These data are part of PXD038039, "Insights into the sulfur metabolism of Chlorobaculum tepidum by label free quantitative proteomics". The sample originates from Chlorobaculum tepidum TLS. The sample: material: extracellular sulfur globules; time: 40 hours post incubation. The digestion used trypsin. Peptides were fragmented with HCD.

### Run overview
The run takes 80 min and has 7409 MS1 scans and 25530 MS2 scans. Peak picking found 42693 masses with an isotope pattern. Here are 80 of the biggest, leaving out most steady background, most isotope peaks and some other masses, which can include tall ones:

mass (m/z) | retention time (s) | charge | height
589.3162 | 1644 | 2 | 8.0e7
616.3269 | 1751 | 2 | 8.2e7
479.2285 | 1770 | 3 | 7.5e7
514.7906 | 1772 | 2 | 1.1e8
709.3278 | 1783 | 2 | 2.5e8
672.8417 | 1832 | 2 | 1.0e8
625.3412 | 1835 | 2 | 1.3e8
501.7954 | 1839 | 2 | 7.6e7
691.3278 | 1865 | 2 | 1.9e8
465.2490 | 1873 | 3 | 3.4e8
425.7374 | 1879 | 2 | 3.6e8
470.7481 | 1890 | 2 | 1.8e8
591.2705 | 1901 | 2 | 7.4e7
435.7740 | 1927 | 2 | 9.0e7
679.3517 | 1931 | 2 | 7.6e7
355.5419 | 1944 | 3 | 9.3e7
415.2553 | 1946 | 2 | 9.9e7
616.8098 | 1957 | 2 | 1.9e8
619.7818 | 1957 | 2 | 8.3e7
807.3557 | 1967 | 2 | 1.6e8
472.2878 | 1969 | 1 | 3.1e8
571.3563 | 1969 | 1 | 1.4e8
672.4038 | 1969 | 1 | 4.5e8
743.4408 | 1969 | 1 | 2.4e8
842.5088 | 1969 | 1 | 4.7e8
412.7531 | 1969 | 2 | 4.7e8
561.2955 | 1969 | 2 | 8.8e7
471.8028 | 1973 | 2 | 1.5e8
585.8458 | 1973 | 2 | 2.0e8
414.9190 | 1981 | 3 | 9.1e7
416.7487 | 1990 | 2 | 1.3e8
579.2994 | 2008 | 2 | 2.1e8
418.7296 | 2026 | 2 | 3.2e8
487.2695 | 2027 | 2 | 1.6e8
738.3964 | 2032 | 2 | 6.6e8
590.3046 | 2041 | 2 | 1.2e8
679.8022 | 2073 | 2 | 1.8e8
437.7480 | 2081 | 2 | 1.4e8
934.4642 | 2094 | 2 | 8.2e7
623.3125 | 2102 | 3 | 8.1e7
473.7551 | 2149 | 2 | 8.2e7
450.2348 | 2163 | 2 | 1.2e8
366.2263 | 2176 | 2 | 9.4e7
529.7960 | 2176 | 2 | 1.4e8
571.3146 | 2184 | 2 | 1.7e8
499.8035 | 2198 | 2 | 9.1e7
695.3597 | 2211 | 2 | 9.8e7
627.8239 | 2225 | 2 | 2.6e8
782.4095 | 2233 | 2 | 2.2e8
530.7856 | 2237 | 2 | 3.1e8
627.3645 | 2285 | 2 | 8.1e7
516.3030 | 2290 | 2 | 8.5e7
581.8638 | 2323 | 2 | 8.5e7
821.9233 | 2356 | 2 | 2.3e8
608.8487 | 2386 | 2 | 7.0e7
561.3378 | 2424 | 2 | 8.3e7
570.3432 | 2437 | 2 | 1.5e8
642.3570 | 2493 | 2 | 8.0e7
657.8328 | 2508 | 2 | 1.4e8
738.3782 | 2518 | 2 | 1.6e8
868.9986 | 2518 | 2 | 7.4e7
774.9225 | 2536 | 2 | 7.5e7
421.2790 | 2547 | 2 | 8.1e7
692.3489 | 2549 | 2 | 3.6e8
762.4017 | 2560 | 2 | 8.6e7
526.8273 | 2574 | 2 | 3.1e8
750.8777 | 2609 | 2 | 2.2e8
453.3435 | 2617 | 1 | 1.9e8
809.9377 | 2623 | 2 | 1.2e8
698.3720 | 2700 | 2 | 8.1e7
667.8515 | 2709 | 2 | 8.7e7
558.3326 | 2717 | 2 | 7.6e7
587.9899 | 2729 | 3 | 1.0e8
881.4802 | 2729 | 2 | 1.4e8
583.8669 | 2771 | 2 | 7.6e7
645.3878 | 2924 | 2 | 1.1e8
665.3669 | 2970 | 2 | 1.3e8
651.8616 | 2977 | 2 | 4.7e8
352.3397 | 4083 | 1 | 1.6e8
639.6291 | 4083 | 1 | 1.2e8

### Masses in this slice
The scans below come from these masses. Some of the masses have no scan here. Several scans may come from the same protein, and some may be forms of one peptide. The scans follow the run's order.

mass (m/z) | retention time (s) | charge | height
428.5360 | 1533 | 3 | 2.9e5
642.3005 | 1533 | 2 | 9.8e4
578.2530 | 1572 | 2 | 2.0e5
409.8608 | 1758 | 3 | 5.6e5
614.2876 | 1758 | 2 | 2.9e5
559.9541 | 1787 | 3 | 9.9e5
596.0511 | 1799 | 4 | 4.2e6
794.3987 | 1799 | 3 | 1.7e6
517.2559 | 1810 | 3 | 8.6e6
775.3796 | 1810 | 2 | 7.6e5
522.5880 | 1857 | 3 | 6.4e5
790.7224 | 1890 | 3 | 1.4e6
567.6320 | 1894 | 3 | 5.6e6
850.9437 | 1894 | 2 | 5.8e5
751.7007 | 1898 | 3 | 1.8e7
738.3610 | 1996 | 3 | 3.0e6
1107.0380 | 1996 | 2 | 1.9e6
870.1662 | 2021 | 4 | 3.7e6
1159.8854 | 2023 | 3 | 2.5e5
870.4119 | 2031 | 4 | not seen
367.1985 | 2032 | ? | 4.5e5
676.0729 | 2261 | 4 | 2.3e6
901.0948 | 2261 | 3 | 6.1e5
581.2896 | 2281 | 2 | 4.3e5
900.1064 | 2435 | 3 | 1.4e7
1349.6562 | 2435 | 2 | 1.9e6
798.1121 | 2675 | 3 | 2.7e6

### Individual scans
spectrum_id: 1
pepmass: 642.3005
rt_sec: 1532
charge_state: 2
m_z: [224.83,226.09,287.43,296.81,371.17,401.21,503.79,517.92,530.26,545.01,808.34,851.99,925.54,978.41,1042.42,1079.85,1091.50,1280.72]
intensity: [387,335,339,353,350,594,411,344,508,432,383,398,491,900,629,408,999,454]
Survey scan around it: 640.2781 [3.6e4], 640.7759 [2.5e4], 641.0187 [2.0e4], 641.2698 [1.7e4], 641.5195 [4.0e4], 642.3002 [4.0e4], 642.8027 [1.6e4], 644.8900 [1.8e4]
Possible identities:
- KLM[+15.9949]SYDEPER | fairly confident
Protein: Uncharacterized protein (CT1940, Q8KB51)
Peak annotations:
401.21,y3
530.26,y4
808.34,y6
1042.42,y8
978.41,y8-CH4SO
1091.50,y9-CH4SO

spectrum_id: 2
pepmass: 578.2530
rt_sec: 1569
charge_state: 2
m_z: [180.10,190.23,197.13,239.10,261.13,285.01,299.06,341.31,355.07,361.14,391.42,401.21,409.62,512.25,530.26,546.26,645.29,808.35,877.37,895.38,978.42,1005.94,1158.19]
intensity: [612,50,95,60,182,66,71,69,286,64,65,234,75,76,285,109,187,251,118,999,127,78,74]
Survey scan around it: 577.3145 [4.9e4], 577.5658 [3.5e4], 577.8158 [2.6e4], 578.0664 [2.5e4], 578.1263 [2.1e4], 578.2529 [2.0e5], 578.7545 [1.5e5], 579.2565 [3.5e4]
Compared with scan 1, the neutral mass is about 128.10 Da lighter. Recurring here: that scan's y3, y4 and y6.
Possible identities:
- LM[+15.9949]SYDEPER | confident
Protein: Uncharacterized protein (CT1940, Q8KB51)
Peak annotations:
401.21,y3
530.26,y4
645.29,y5
808.35,y6
895.38,y7
261.13,b2
512.25,y4-H2O
877.37,y7-H2O
978.42,y8-CH4SO
197.13,b2-CH4SO
546.26,p-CH4SO(2+)

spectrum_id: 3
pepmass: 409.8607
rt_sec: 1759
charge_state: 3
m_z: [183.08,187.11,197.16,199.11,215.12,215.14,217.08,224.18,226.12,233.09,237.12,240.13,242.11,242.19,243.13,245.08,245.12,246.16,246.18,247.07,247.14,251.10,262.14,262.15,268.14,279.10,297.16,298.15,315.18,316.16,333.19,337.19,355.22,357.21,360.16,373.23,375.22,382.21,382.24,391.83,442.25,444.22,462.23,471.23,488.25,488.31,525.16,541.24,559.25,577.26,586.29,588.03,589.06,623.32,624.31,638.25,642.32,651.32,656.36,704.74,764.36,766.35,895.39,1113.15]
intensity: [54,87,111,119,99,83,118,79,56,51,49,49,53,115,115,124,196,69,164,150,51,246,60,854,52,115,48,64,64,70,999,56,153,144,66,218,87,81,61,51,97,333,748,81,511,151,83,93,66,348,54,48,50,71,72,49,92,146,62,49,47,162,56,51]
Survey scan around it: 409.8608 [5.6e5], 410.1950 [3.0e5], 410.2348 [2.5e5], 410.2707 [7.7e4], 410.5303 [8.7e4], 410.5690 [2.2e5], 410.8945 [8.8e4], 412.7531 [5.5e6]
Possible identities:
- KLMDYDEASR | confident
Protein: Uncharacterized protein (CT1940, Q8KB51)
Peak annotations:
262.15,y2
333.19,y3
462.23,y4
577.26,y5
242.19,b2
373.23,b3
488.25,b4
651.32,b5
766.35,b6
895.39,b7
245.12,y2-NH3
315.18,y3-H2O
316.16,y3-NH3
444.22,y4-H2O
559.25,y5-H2O
541.24,y9-H2O(2+)
224.18,b2-H2O
355.22,b3-H2O
471.23,b4-NH3
623.32,a5
217.08,int(DE-CO)
245.08,int(DE)
247.07,int(MD)
251.10,int(DY-CO)
279.10,int(DY)
360.16,int(LMD)
525.16,int(MDYD)

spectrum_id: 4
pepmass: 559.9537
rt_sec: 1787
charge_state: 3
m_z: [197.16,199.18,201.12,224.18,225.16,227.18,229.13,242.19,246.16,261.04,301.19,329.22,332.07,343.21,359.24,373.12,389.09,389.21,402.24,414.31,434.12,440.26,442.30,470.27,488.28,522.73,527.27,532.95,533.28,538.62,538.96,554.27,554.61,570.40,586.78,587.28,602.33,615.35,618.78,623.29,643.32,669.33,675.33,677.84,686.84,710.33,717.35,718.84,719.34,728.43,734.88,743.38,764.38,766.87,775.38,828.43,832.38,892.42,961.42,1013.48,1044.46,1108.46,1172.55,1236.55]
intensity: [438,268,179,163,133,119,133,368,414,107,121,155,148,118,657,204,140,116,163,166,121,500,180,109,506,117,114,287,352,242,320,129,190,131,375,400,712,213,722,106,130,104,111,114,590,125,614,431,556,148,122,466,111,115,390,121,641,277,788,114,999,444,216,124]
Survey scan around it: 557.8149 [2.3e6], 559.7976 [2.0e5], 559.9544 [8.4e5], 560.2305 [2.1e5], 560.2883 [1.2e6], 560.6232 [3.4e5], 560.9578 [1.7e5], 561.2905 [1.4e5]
Possible identities:
- KLSIKM[+15.9949]EDDNEIAR | confident
Protein: Uncharacterized protein (CT1940, Q8KB51)
Peak annotations:
246.16,y2
359.24,y3
488.28,y4
602.33,y5
717.35,y6
832.38,y7
961.42,y8
1108.46,y9
1236.55,y10
618.78,y10(2+)
675.33,y11(2+)
718.84,y12(2+)
775.38,y13(2+)
242.19,b2
329.22,b3
442.30,b4
570.40,b5
229.13,y2-NH3
470.27,y4-H2O
1044.46,y9-CH4SO
643.32,y11-CH4SO(2+)
686.84,y12-CH4SO(2+)
710.33,y12-NH3(2+)
743.38,y13-CH4SO(2+)
766.87,y13-NH3(2+)
224.18,b2-H2O
225.16,b2-NH3
1172.55,b10-H2O
586.78,b10-H2O(2+)
587.28,b10-NH3(2+)
414.31,a4
538.62,p-CH4SO(3+)
554.27,p-NH3(3+)
201.12,int(LS)
538.96,p-CH4SO(3+) 13C
554.61,p-NH3(3+) 13C
719.34,y12(2+) 13C

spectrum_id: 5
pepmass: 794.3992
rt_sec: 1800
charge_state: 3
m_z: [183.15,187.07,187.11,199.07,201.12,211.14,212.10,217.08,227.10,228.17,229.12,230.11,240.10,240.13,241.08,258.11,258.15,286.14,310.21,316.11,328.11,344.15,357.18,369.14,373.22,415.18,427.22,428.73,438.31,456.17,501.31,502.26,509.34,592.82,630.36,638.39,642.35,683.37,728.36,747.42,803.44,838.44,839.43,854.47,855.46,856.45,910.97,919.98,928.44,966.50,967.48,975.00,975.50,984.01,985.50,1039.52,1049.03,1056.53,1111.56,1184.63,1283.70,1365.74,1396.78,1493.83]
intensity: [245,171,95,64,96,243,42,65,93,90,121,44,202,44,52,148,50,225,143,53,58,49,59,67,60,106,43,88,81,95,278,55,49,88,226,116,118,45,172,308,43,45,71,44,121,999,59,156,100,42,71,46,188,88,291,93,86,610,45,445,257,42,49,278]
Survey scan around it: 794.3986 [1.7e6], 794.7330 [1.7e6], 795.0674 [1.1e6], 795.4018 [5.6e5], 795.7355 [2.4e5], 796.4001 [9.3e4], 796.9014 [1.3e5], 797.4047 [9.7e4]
Possible identities:
- ADVEQESEPIVKAEPEEPTRK | confident
Protein: Uncharacterized protein (CT1940, Q8KB51)
Peak annotations:
501.31,y4
630.36,y5
856.45,y7
428.73,y7(2+)
985.50,y8
1056.53,y9
1184.63,y10
592.82,y10(2+)
1283.70,y11
642.35,y11(2+)
1396.78,y12
1493.83,y13
747.42,y13(2+)
855.46,y15(2+)
919.98,y16(2+)
984.01,y17(2+)
187.07,b2
286.14,b3
415.18,b4
838.44,y7-H2O
839.43,y7-NH3
967.48,y8-H2O
910.97,y16-H2O(2+)
975.00,y17-H2O(2+)
975.50,y17-NH3(2+)
258.15,a3
183.15,int(PI-CO)
199.07,int(ES-H2O)
201.12,int(VE-CO)
211.14,int(PI)
217.08,int(ES)
227.10,int(EP)
228.17,int(VK)
229.12,int(VE)
230.11,int(EQ-CO)
240.10,int(EQ-H2O)
258.11,int(EQ)
310.21,int(PIV)
344.15,int(DVE)
357.18,int(VEQ)
427.22,int(SEPI)
438.31,int(PIVK)
509.34,int(PIVKA)
638.39,int(PIVKAE)

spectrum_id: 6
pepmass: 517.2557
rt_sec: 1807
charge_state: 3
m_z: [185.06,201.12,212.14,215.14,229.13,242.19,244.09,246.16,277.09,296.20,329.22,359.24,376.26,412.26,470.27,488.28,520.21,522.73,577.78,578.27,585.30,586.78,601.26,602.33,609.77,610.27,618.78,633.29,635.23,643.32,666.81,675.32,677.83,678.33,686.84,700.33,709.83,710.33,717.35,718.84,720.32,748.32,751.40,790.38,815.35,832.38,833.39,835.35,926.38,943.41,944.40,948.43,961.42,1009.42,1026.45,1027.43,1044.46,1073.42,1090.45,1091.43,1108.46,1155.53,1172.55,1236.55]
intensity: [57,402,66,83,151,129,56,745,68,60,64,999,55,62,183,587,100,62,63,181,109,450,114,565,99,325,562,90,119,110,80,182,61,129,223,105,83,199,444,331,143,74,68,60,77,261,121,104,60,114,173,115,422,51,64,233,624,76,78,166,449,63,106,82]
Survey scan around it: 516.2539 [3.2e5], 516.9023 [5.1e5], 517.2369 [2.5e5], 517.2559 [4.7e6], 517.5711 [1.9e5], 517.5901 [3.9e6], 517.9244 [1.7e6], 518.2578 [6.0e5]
Relative to scan 4, this peptide measures about 128.09 Da lighter. Recurring here: that scan's y6, y7, y8, y9, y10, y10(2+), y11(2+) and y12(2+). Moved by the same mass: scan 4's b3 to 201.12 (b2 here).
Possible identities:
- LSIKM[+15.9949]EDDNEIAR | confident
Protein: Uncharacterized protein (CT1940, Q8KB51)
Peak annotations:
246.16,y2
359.24,y3
488.28,y4
602.33,y5
717.35,y6
832.38,y7
961.42,y8
1108.46,y9
1236.55,y10
618.78,y10(2+)
675.32,y11(2+)
718.84,y12(2+)
201.12,b2
948.43,b8
229.13,y2-NH3
470.27,y4-H2O
585.30,y5-NH3
700.33,y6-NH3
815.35,y7-NH3
943.41,y8-H2O
944.40,y8-NH3
1090.45,y9-H2O
1091.43,y9-NH3
1172.55,y10-CH4SO
586.78,y10-CH4SO(2+)
609.77,y10-H2O(2+)
610.27,y10-NH3(2+)
643.32,y11-CH4SO(2+)
666.81,y11-NH3(2+)
686.84,y12-CH4SO(2+)
709.83,y12-H2O(2+)
710.33,y12-NH3(2+)
296.20,b3-H2O
1044.46,b9-H2O
522.73,b9-H2O(2+)
242.19,int(IK)
244.09,int(NE)
277.09,int(M[+15.9949]E)
329.22,int(SIK)
520.21,int(KM[+15.9949]ED)

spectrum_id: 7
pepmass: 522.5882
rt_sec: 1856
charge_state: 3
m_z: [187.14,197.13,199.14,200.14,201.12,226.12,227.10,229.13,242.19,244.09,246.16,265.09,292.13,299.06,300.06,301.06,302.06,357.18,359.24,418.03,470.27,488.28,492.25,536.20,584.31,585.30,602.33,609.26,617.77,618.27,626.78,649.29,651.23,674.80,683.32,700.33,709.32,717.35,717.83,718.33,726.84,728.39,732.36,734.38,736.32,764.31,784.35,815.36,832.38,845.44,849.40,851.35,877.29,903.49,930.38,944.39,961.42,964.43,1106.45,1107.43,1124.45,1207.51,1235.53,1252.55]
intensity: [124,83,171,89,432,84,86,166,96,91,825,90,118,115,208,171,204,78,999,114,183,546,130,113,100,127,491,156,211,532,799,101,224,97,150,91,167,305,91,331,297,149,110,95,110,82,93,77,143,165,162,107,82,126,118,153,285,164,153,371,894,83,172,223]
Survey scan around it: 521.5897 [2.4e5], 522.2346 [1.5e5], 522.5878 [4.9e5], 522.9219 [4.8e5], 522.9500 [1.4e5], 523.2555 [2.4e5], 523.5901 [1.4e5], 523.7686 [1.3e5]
Compared with scan 6, the neutral mass is about 16.00 Da heavier. The peaks in common include that scan's b2, y2, y3, y4, y5, y6, y7 and y8. Moved by the same mass, divided by the ion's charge: scan 6's b8 to 964.43, y9 to 1124.45, y10 to 1252.55, y10(2+) to 626.78, y11(2+) to 683.32.
Possible identities:
- LSIKM[+31.9898]EDDNEIAR | fairly confident
Protein: Uncharacterized protein (CT1940, Q8KB51)
Peak annotations:
246.16,y2
359.24,y3
488.28,y4
602.33,y5
717.35,y6
832.38,y7
961.42,y8
1124.45,y9
1252.55,y10
626.78,y10(2+)
683.32,y11(2+)
726.84,y12(2+)
201.12,b2
734.38,b6
849.40,b7
964.43,b8
1207.51,b10
229.13,y2-NH3
470.27,y4-H2O
584.31,y5-H2O
585.30,y5-NH3
700.33,y6-NH3
815.36,y7-NH3
944.39,y8-NH3
1106.45,y9-H2O
1107.43,y9-NH3
1235.53,y10-NH3
617.77,y10-H2O(2+)
618.27,y10-NH3(2+)
674.80,y11-NH3(2+)
717.83,y12-H2O(2+)
718.33,y12-NH3(2+)
242.19,int(IK)
244.09,int(NE)
292.13,int(KM[+31.9898])
357.18,int(NEI)
492.25,int(SIKM[+31.9898])
536.20,int(KM[+31.9898]ED)

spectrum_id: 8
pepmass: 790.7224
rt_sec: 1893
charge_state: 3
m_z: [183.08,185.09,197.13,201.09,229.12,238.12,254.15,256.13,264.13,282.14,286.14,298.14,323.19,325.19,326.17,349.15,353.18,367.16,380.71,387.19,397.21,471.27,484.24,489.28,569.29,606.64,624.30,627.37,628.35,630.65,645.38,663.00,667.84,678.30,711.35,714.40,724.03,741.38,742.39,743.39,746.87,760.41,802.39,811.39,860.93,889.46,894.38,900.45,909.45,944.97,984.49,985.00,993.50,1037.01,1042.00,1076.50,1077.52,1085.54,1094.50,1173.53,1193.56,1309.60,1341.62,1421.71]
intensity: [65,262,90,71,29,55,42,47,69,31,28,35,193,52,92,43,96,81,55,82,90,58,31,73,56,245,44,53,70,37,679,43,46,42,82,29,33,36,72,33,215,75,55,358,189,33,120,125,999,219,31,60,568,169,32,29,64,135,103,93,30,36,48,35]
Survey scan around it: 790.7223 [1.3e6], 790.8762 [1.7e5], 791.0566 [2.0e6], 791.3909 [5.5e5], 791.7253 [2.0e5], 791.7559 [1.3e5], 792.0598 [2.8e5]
Possible identities:
- EAPSPAPVEASSAVSTEN[+0.9840]GSGIRR | confident
Protein: Uncharacterized protein (CT1940, Q8KB51)
Peak annotations:
645.38,y6
323.19,y6(2+)
760.41,y7
380.71,y7(2+)
889.46,y8
1077.52,y10
667.84,y13(2+)
1421.71,y14
711.35,y14(2+)
746.87,y15(2+)
811.39,y16(2+)
860.93,y17(2+)
909.45,y18(2+)
944.97,y19(2+)
993.50,y20(2+)
1037.01,y21(2+)
1085.54,y22(2+)
724.03,y22(3+)
201.09,b2
298.14,b3
627.37,y6-H2O
628.35,y6-NH3
742.39,y7-H2O
743.39,y7-NH3
802.39,y16-H2O(2+)
900.45,y18-H2O(2+)
984.49,y20-H2O(2+)
183.08,b2-H2O
367.16,b4-H2O
185.09,int(PS)
197.13,int(PV)
229.12,int(VE)
238.12,int(APS-H2O)
256.13,int(APS)
264.13,int(PSP-H2O)
282.14,int(PSP)
326.17,int(PVE)
353.18,int(APSP)
387.19,int(VEAS)
397.21,int(APVE)
484.24,int(PVEAS)
985.00,y20-H2O(2+) 13C

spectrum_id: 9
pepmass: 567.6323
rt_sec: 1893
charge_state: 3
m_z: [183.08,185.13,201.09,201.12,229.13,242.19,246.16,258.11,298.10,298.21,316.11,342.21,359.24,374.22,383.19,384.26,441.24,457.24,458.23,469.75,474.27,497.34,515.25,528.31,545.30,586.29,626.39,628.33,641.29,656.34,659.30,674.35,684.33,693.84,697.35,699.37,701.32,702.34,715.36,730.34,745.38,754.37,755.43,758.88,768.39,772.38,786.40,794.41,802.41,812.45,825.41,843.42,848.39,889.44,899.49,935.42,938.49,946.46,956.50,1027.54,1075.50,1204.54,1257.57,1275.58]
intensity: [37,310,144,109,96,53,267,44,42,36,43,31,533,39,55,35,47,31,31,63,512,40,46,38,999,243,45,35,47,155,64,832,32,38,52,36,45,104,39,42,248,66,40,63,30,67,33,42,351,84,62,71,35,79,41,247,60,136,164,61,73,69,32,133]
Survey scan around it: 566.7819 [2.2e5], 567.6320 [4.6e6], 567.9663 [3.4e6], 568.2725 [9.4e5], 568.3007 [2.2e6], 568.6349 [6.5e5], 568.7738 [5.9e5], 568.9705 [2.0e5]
Possible identities:
- IAIKAEEGSGAEADIAR | confident
Protein: Uncharacterized protein (CT1940, Q8KB51)
Peak annotations:
246.16,y2
359.24,y3
474.27,y4
545.30,y5
674.35,y6
745.38,y7
802.41,y8
889.44,y9
946.46,y10
1075.50,y11
1204.54,y12
1275.58,y13
702.34,y14(2+)
758.88,y15(2+)
794.41,y16(2+)
185.13,b2
298.21,b3
497.34,b5
626.39,b6
755.43,b7
812.45,b8
899.49,b9
956.50,b10
1027.54,b11
229.13,y2-NH3
342.21,y3-NH3
457.24,y4-NH3
656.34,y6-H2O
1257.57,y13-H2O
441.24,b9-H2O(2+)
938.49,b10-H2O
469.75,b10-H2O(2+)
183.08,int(AE-H2O)
201.09,int(AE)
242.19,int(IK)
258.11,int(GAE)
298.10,int(EEG-H2O)
316.11,int(EEG)
384.26,int(AIKA)
458.23,int(KAEE)

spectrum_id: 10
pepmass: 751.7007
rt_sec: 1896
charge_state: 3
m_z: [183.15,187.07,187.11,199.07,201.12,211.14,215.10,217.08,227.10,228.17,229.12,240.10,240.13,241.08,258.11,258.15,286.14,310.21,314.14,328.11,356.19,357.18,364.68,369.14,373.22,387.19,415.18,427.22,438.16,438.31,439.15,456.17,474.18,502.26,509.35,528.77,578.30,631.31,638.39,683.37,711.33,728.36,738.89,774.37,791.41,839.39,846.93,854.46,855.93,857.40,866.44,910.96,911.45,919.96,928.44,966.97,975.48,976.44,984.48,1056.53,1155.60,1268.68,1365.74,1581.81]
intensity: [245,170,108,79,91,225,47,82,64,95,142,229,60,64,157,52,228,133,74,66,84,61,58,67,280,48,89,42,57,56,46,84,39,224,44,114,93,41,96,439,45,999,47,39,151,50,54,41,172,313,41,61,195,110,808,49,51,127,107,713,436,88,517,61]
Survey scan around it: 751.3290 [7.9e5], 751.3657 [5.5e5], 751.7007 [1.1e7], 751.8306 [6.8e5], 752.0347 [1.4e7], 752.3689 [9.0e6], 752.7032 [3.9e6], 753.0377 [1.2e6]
Against scan 5, this peptide measures about 128.10 Da lighter. The peaks in common include that scan's b2, b3 and b4. Moved by the same mass, divided by the ion's charge: that scan's y4 to 373.22 (y3 here), y5 to 502.26 (y4 here), y7 to 728.36 (y6 here), y7(2+) to 364.68 (y6(2+) here), y8 to 857.40 (y7 here).
Possible identities:
- ADVEQESEPIVKAEPEEPTR | confident
Protein: Uncharacterized protein (CT1940, Q8KB51)
Peak annotations:
373.22,y3
502.26,y4
631.31,y5
728.36,y6
364.68,y6(2+)
857.40,y7
928.44,y8
1056.53,y9
528.77,y9(2+)
1155.60,y10
578.30,y10(2+)
1268.68,y11
1365.74,y12
683.37,y12(2+)
1581.81,y14
791.41,y14(2+)
855.93,y15(2+)
919.96,y16(2+)
984.48,y17(2+)
187.07,b2
286.14,b3
415.18,b4
356.19,y3-NH3
711.33,y6-NH3
839.39,y7-H2O
738.89,y13-H2O(2+)
846.93,y15-H2O(2+)
910.96,y16-H2O(2+)
911.45,y16-NH3(2+)
975.48,y17-H2O(2+)
258.15,a3
387.19,a4
183.15,int(PI-CO)
187.11,int(DV-CO)
199.07,int(ES-H2O)
201.12,int(VE-CO)
211.14,int(PI)
215.10,int(DV)
217.08,int(ES)
227.10,int(EP)
228.17,int(VK)
229.12,int(VE)
240.10,int(EQ-H2O)
258.11,int(EQ)
310.21,int(PIV)
314.14,int(SEP)
357.18,int(VEQ)
427.22,int(SEPI)
438.31,int(PIVK)
474.18,int(EQES)
509.35,int(PIVKA)
638.39,int(PIVKAE)

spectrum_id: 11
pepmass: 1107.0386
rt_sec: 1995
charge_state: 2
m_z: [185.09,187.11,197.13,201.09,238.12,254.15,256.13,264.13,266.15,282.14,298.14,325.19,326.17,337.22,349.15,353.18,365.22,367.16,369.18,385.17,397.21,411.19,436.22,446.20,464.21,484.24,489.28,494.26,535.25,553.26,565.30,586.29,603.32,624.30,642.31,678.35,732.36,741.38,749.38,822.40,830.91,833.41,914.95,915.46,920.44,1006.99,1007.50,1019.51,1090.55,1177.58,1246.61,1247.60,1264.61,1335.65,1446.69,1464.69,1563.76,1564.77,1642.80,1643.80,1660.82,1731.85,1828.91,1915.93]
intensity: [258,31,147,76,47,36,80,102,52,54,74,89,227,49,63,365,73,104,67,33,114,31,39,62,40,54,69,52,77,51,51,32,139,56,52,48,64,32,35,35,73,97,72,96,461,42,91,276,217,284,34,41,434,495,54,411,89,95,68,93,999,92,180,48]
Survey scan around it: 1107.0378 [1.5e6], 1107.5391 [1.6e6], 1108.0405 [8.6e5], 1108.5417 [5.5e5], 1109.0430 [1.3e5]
Against scan 8, the neutral mass is about 157.08 Da lighter. Recurring here: scan 8's b2 and b3. Shifted by that mass, divided by the ion's charge: that scan's y7 to 603.32 (y6 here), y8 to 732.36 (y7 here), y10 to 920.44 (y9 here), y14 to 1264.61 (y13 here), y18(2+) to 830.91 (y17(2+) here).
Possible identities:
- EAPSPAPVEASSAVSTENGSGIR | confident
Protein: Uncharacterized protein (CT1940, Q8KB51)
Peak annotations:
489.28,y5
603.32,y6
732.36,y7
833.41,y8
920.44,y9
1019.51,y10
1090.55,y11
1177.58,y12
1264.61,y13
1335.65,y14
1464.69,y15
1563.76,y16
1660.82,y17
830.91,y17(2+)
1731.85,y18
1828.91,y19
914.95,y19(2+)
1915.93,y20
1006.99,y21(2+)
201.09,b2
298.14,b3
385.17,b4
553.26,b6
749.38,b8
586.29,y6-NH3
1246.61,y13-H2O
624.30,y13-NH3(2+)
1446.69,y15-H2O
1642.80,y17-H2O
1643.80,y17-NH3
822.40,y17-NH3(2+)
367.16,b4-H2O
464.21,b5-H2O
535.25,b6-H2O
185.09,int(PS)
187.11,int(VS)
197.13,int(PV)
238.12,int(APS-H2O)
256.13,int(APS)
264.13,int(PSP-H2O)
266.15,int(PAP)
282.14,int(PSP)
326.17,int(PVE)
353.18,int(APSP)
365.22,int(PAPV)
397.21,int(APVE)
484.24,int(PVEAS)
494.26,int(PAPVE)
565.30,int(PAPVEA)
915.46,y19(2+) 13C
1007.50,y21(2+) 13C
1247.60,y13-H2O 13C
1564.77,y16 13C

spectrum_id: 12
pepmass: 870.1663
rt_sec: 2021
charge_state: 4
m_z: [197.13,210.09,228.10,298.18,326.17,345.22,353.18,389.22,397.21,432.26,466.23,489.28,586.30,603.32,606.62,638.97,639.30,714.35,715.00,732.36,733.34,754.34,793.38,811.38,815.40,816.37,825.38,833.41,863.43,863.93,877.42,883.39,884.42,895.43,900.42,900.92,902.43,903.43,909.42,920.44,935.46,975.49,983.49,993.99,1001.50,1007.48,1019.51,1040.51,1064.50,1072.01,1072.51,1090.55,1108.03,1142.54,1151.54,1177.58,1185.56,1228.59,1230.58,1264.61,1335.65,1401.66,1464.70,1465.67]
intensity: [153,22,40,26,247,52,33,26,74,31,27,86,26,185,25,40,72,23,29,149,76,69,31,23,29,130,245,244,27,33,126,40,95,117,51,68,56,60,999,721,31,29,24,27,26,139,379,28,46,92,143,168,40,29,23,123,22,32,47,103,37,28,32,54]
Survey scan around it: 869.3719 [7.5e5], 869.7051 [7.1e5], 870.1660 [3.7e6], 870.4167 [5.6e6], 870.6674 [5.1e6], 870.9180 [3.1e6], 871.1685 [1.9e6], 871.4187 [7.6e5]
Compared with scan 11, this peptide measures about 1264.57 Da heavier. Shared peaks include scan 11's y8, y9, y10, y11, y12, y13, y14 and y15. Shifted by that mass: that scan's b2 to 1465.67 (b12 here).
Possible identities:
- KLM[+15.9949]SYDEPEREAPSPAPVEASSAVSTENGSGIR | confident
Protein: Uncharacterized protein (CT1940, Q8KB51)
Peak annotations:
345.22,y3
432.26,y4
489.28,y5
603.32,y6
732.36,y7
833.41,y8
920.44,y9
1019.51,y10
1090.55,y11
1177.58,y12
1264.61,y13
1335.65,y14
1464.70,y15
389.22,b3
754.34,b6
883.39,b7
1465.67,b12
733.34,b12(2+)
825.38,b14(2+)
909.42,b16(2+)
606.62,b16(3+)
638.97,b17(3+)
1007.48,b18(2+)
1072.01,b19(2+)
715.00,b19(3+)
586.30,y6-NH3
714.35,y7-H2O
815.40,y8-H2O
902.43,y9-H2O
903.43,y9-NH3
1001.50,y10-H2O
1401.66,b12-CH4SO
900.42,b16-H2O(2+)
1185.56,b22-H2O(2+)
197.13,int(PV)
326.17,int(PVE)
353.18,int(APSP)
397.21,int(APVE)
639.30,b17(3+) 13C
900.92,b16-H2O(2+) 13C
1072.51,b19(2+) 13C

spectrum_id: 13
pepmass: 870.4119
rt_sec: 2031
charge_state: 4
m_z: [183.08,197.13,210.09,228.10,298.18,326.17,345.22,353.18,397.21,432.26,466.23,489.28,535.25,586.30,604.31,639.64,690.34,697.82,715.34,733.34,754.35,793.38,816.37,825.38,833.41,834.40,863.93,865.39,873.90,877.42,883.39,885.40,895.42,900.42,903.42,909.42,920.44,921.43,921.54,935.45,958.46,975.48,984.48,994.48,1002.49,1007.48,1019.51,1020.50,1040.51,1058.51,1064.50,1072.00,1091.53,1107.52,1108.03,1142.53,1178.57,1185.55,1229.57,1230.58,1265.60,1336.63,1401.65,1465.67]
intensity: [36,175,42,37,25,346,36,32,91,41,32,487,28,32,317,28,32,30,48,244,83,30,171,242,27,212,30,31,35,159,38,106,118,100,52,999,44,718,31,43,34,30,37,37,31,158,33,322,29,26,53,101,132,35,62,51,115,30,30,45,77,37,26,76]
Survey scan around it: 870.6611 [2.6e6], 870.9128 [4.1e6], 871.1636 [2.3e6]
Compared with scan 12, this peptide measures about 0.98 Da heavier. Recurring here: scan 12's b12, b14(2+), b16(2+), b18(2+), b19(2+), y3, y4 and y5. Moved by the same mass: scan 12's y6 to 604.31, y7 to 733.34, y8 to 834.40, y9 to 921.43, y10 to 1020.50.
Possible identities:
- KLM[+15.9949]SYDEPEREAPSPAPVEASSAVSTEN[+0.9840]GSGIR | confident
Protein: Uncharacterized protein (CT1940, Q8KB51)
Peak annotations:
345.22,y3
432.26,y4
489.28,y5
604.31,y6
733.34,y7
834.40,y8
921.43,y9
1020.50,y10
1091.53,y11
1178.57,y12
1336.63,y14
754.35,b6
883.39,b7
1265.60,b10
697.82,b11(2+)
1465.67,b12
825.38,b14(2+)
873.90,b15(2+)
909.42,b16(2+)
1007.48,b18(2+)
1072.00,b19(2+)
1107.52,b20(2+)
586.30,y6-H2O
715.34,y7-H2O
903.42,y9-H2O
1002.49,y10-H2O
690.34,b6-CH4SO
865.39,b15-NH3(2+)
900.42,b16-H2O(2+)
1142.53,b21-NH3(2+)
1185.55,b22-H2O(2+)
197.13,int(PV)
326.17,int(PVE)
353.18,int(APSP)
397.21,int(APVE)
1108.03,b20(2+) 13C

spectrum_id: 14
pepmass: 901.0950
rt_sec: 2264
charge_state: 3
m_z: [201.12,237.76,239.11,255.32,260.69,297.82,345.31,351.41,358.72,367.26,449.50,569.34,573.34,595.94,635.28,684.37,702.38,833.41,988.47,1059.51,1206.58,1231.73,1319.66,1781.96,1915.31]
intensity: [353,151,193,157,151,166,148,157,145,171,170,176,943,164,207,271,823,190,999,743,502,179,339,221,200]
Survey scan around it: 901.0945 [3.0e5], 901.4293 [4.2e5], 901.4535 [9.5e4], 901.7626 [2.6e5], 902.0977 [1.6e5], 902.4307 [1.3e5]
Possible identities:
- ISIKDDDNHTGADLFAGNDEPITSR | fairly confident
Protein: Uncharacterized protein (CT1940, Q8KB51)
Peak annotations:
573.34,y5
702.38,y6
988.47,y9
1059.51,y10
1206.58,y11
1319.66,y12
201.12,b2
684.37,y6-H2O
239.11,int(HT)

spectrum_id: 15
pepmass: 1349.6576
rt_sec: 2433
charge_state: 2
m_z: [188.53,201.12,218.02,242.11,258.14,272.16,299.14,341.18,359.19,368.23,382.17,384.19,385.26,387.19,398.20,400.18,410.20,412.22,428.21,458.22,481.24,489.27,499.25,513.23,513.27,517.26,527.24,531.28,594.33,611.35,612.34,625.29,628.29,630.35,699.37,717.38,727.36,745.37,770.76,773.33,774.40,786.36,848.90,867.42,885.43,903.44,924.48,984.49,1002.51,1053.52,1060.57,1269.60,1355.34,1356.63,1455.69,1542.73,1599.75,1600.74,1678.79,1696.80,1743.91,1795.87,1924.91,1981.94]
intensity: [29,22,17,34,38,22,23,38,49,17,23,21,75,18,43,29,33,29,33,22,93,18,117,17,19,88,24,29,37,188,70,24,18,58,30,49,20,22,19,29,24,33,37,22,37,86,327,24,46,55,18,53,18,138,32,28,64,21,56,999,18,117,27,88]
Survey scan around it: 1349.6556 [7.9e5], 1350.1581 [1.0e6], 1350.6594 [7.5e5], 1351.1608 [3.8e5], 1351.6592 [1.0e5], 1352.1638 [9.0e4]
Possible identities:
- SAVTSALSGEVPGSVSSEEPSEPEPLR | confident
Protein: Uncharacterized protein (CT1940, Q8KB51)
Peak annotations:
385.26,y3
611.35,y5
924.48,y8
1053.52,y9
1269.60,y11
1356.63,y12
1455.69,y13
1542.73,y14
1599.75,y15
1696.80,y16
848.90,y16(2+)
1795.87,y17
1924.91,y18
1981.94,y19
258.14,b3
359.19,b4
517.26,b6
630.35,b7
717.38,b8
774.40,b9
903.44,b10
1002.51,b11
368.23,y3-NH3
594.33,y5-NH3
1678.79,y16-H2O
341.18,b4-H2O
428.21,b5-H2O
499.25,b6-H2O
612.34,b7-H2O
699.37,b8-H2O
885.43,b10-H2O
984.49,b11-H2O
489.27,a6
201.12,int(VT)
242.11,int(PGS)
272.16,int(AVT)
387.19,int(LSGE)

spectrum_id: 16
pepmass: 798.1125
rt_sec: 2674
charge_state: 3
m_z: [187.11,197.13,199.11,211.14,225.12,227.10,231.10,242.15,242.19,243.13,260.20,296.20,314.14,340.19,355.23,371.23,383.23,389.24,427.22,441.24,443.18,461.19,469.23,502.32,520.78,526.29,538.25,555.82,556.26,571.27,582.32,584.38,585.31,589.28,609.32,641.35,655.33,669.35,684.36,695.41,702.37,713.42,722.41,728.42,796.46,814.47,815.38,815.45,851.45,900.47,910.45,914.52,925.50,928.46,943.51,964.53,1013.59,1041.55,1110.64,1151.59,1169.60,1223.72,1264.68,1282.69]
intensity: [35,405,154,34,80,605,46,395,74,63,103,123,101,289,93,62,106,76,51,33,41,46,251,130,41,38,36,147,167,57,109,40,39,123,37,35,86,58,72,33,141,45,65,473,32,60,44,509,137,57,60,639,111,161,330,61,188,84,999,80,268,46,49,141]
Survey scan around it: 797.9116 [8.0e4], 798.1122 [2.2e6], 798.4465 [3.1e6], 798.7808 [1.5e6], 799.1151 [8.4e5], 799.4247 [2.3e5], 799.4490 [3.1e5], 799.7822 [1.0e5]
Possible identities:
- IQIKTETEPELPVVSPELEIK | confident
Protein: Uncharacterized protein (CT1940, Q8KB51)
Peak annotations:
260.20,y2
389.24,y3
502.32,y4
728.42,y6
815.45,y7
914.52,y8
1013.59,y9
1110.64,y10
555.82,y10(2+)
1223.72,y11
242.15,b2
355.23,b3
584.38,b5
713.42,b6
814.47,b7
943.51,b8
520.78,b9(2+)
1169.60,b10
585.31,b10(2+)
1282.69,b11
242.19,y2-H2O
371.23,y3-H2O
225.12,b2-NH3
695.41,b6-H2O
796.46,b7-H2O
925.50,b8-H2O
1151.59,b10-H2O
1264.68,b11-H2O
187.11,int(VS)
197.13,int(PV)
199.11,int(EP-CO)
211.14,int(LP)
227.10,int(EP)
231.10,int(TE)
243.13,int(EL)
296.20,int(PVV)
314.14,int(SPE)
340.19,int(PEL)
383.23,int(PVVS)
427.22,int(SPEL)
461.19,int(TETE)
469.23,int(EPEL)
582.32,int(PELEI)
609.32,int(PVVSPE)

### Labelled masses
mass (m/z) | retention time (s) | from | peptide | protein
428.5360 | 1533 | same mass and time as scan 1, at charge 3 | KLM[+15.9949]SYDEPER | Uncharacterized protein (Q8KB51)
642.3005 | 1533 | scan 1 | KLM[+15.9949]SYDEPER | Uncharacterized protein (Q8KB51)
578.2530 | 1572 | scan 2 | LM[+15.9949]SYDEPER | Uncharacterized protein (Q8KB51)
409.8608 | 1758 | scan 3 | KLMDYDEASR | Uncharacterized protein (Q8KB51)
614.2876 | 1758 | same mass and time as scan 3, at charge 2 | KLMDYDEASR | Uncharacterized protein (Q8KB51)
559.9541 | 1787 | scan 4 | KLSIKM[+15.9949]EDDNEIAR | Uncharacterized protein (Q8KB51)
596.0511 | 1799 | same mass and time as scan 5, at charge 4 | ADVEQESEPIVKAEPEEPTRK | Uncharacterized protein (Q8KB51)
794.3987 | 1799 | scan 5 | ADVEQESEPIVKAEPEEPTRK | Uncharacterized protein (Q8KB51)
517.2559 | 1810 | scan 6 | LSIKM[+15.9949]EDDNEIAR | Uncharacterized protein (Q8KB51)
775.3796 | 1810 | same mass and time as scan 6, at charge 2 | LSIKM[+15.9949]EDDNEIAR | Uncharacterized protein (Q8KB51)
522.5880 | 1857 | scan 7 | LSIKM[+31.9898]EDDNEIAR | Uncharacterized protein (Q8KB51)
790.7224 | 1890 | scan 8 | EAPSPAPVEASSAVSTEN[+0.9840]GSGIRR | Uncharacterized protein (Q8KB51)
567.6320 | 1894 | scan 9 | IAIKAEEGSGAEADIAR | Uncharacterized protein (Q8KB51)
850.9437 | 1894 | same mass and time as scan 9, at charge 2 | IAIKAEEGSGAEADIAR | Uncharacterized protein (Q8KB51)
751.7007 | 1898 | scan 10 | ADVEQESEPIVKAEPEEPTR | Uncharacterized protein (Q8KB51)
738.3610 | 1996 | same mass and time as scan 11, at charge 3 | EAPSPAPVEASSAVSTENGSGIR | Uncharacterized protein (Q8KB51)
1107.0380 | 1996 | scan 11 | EAPSPAPVEASSAVSTENGSGIR | Uncharacterized protein (Q8KB51)
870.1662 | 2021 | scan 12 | KLM[+15.9949]SYDEPEREAPSPAPVEASSAVSTENGSGIR | Uncharacterized protein (Q8KB51)
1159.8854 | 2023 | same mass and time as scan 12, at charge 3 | KLM[+15.9949]SYDEPEREAPSPAPVEASSAVSTENGSGIR | Uncharacterized protein (Q8KB51)
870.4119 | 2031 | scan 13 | KLM[+15.9949]SYDEPEREAPSPAPVEASSAVSTEN[+0.9840]GSGIR | Uncharacterized protein (Q8KB51)
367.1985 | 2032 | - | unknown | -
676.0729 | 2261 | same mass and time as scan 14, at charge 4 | ISIKDDDNHTGADLFAGNDEPITSR | Uncharacterized protein (Q8KB51)
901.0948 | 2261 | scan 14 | ISIKDDDNHTGADLFAGNDEPITSR | Uncharacterized protein (Q8KB51)
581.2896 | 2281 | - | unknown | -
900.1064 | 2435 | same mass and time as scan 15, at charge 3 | SAVTSALSGEVPGSVSSEEPSEPEPLR | Uncharacterized protein (Q8KB51)
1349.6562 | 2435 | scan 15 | SAVTSALSGEVPGSVSSEEPSEPEPLR | Uncharacterized protein (Q8KB51)
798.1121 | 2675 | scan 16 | IQIKTETEPELPVVSPELEIK | Uncharacterized protein (Q8KB51)

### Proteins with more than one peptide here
- Scans 1, 2, 3, 4, 5, 6, 7, 8, 9, 10, 11, 12, 13, 14, 15 and 16: 14 peptides of Uncharacterized protein (CT1940, Q8KB51). These scans cover residues 375-399, 426-473, 476-529, 537-557 and 559-579 of its 680 residues.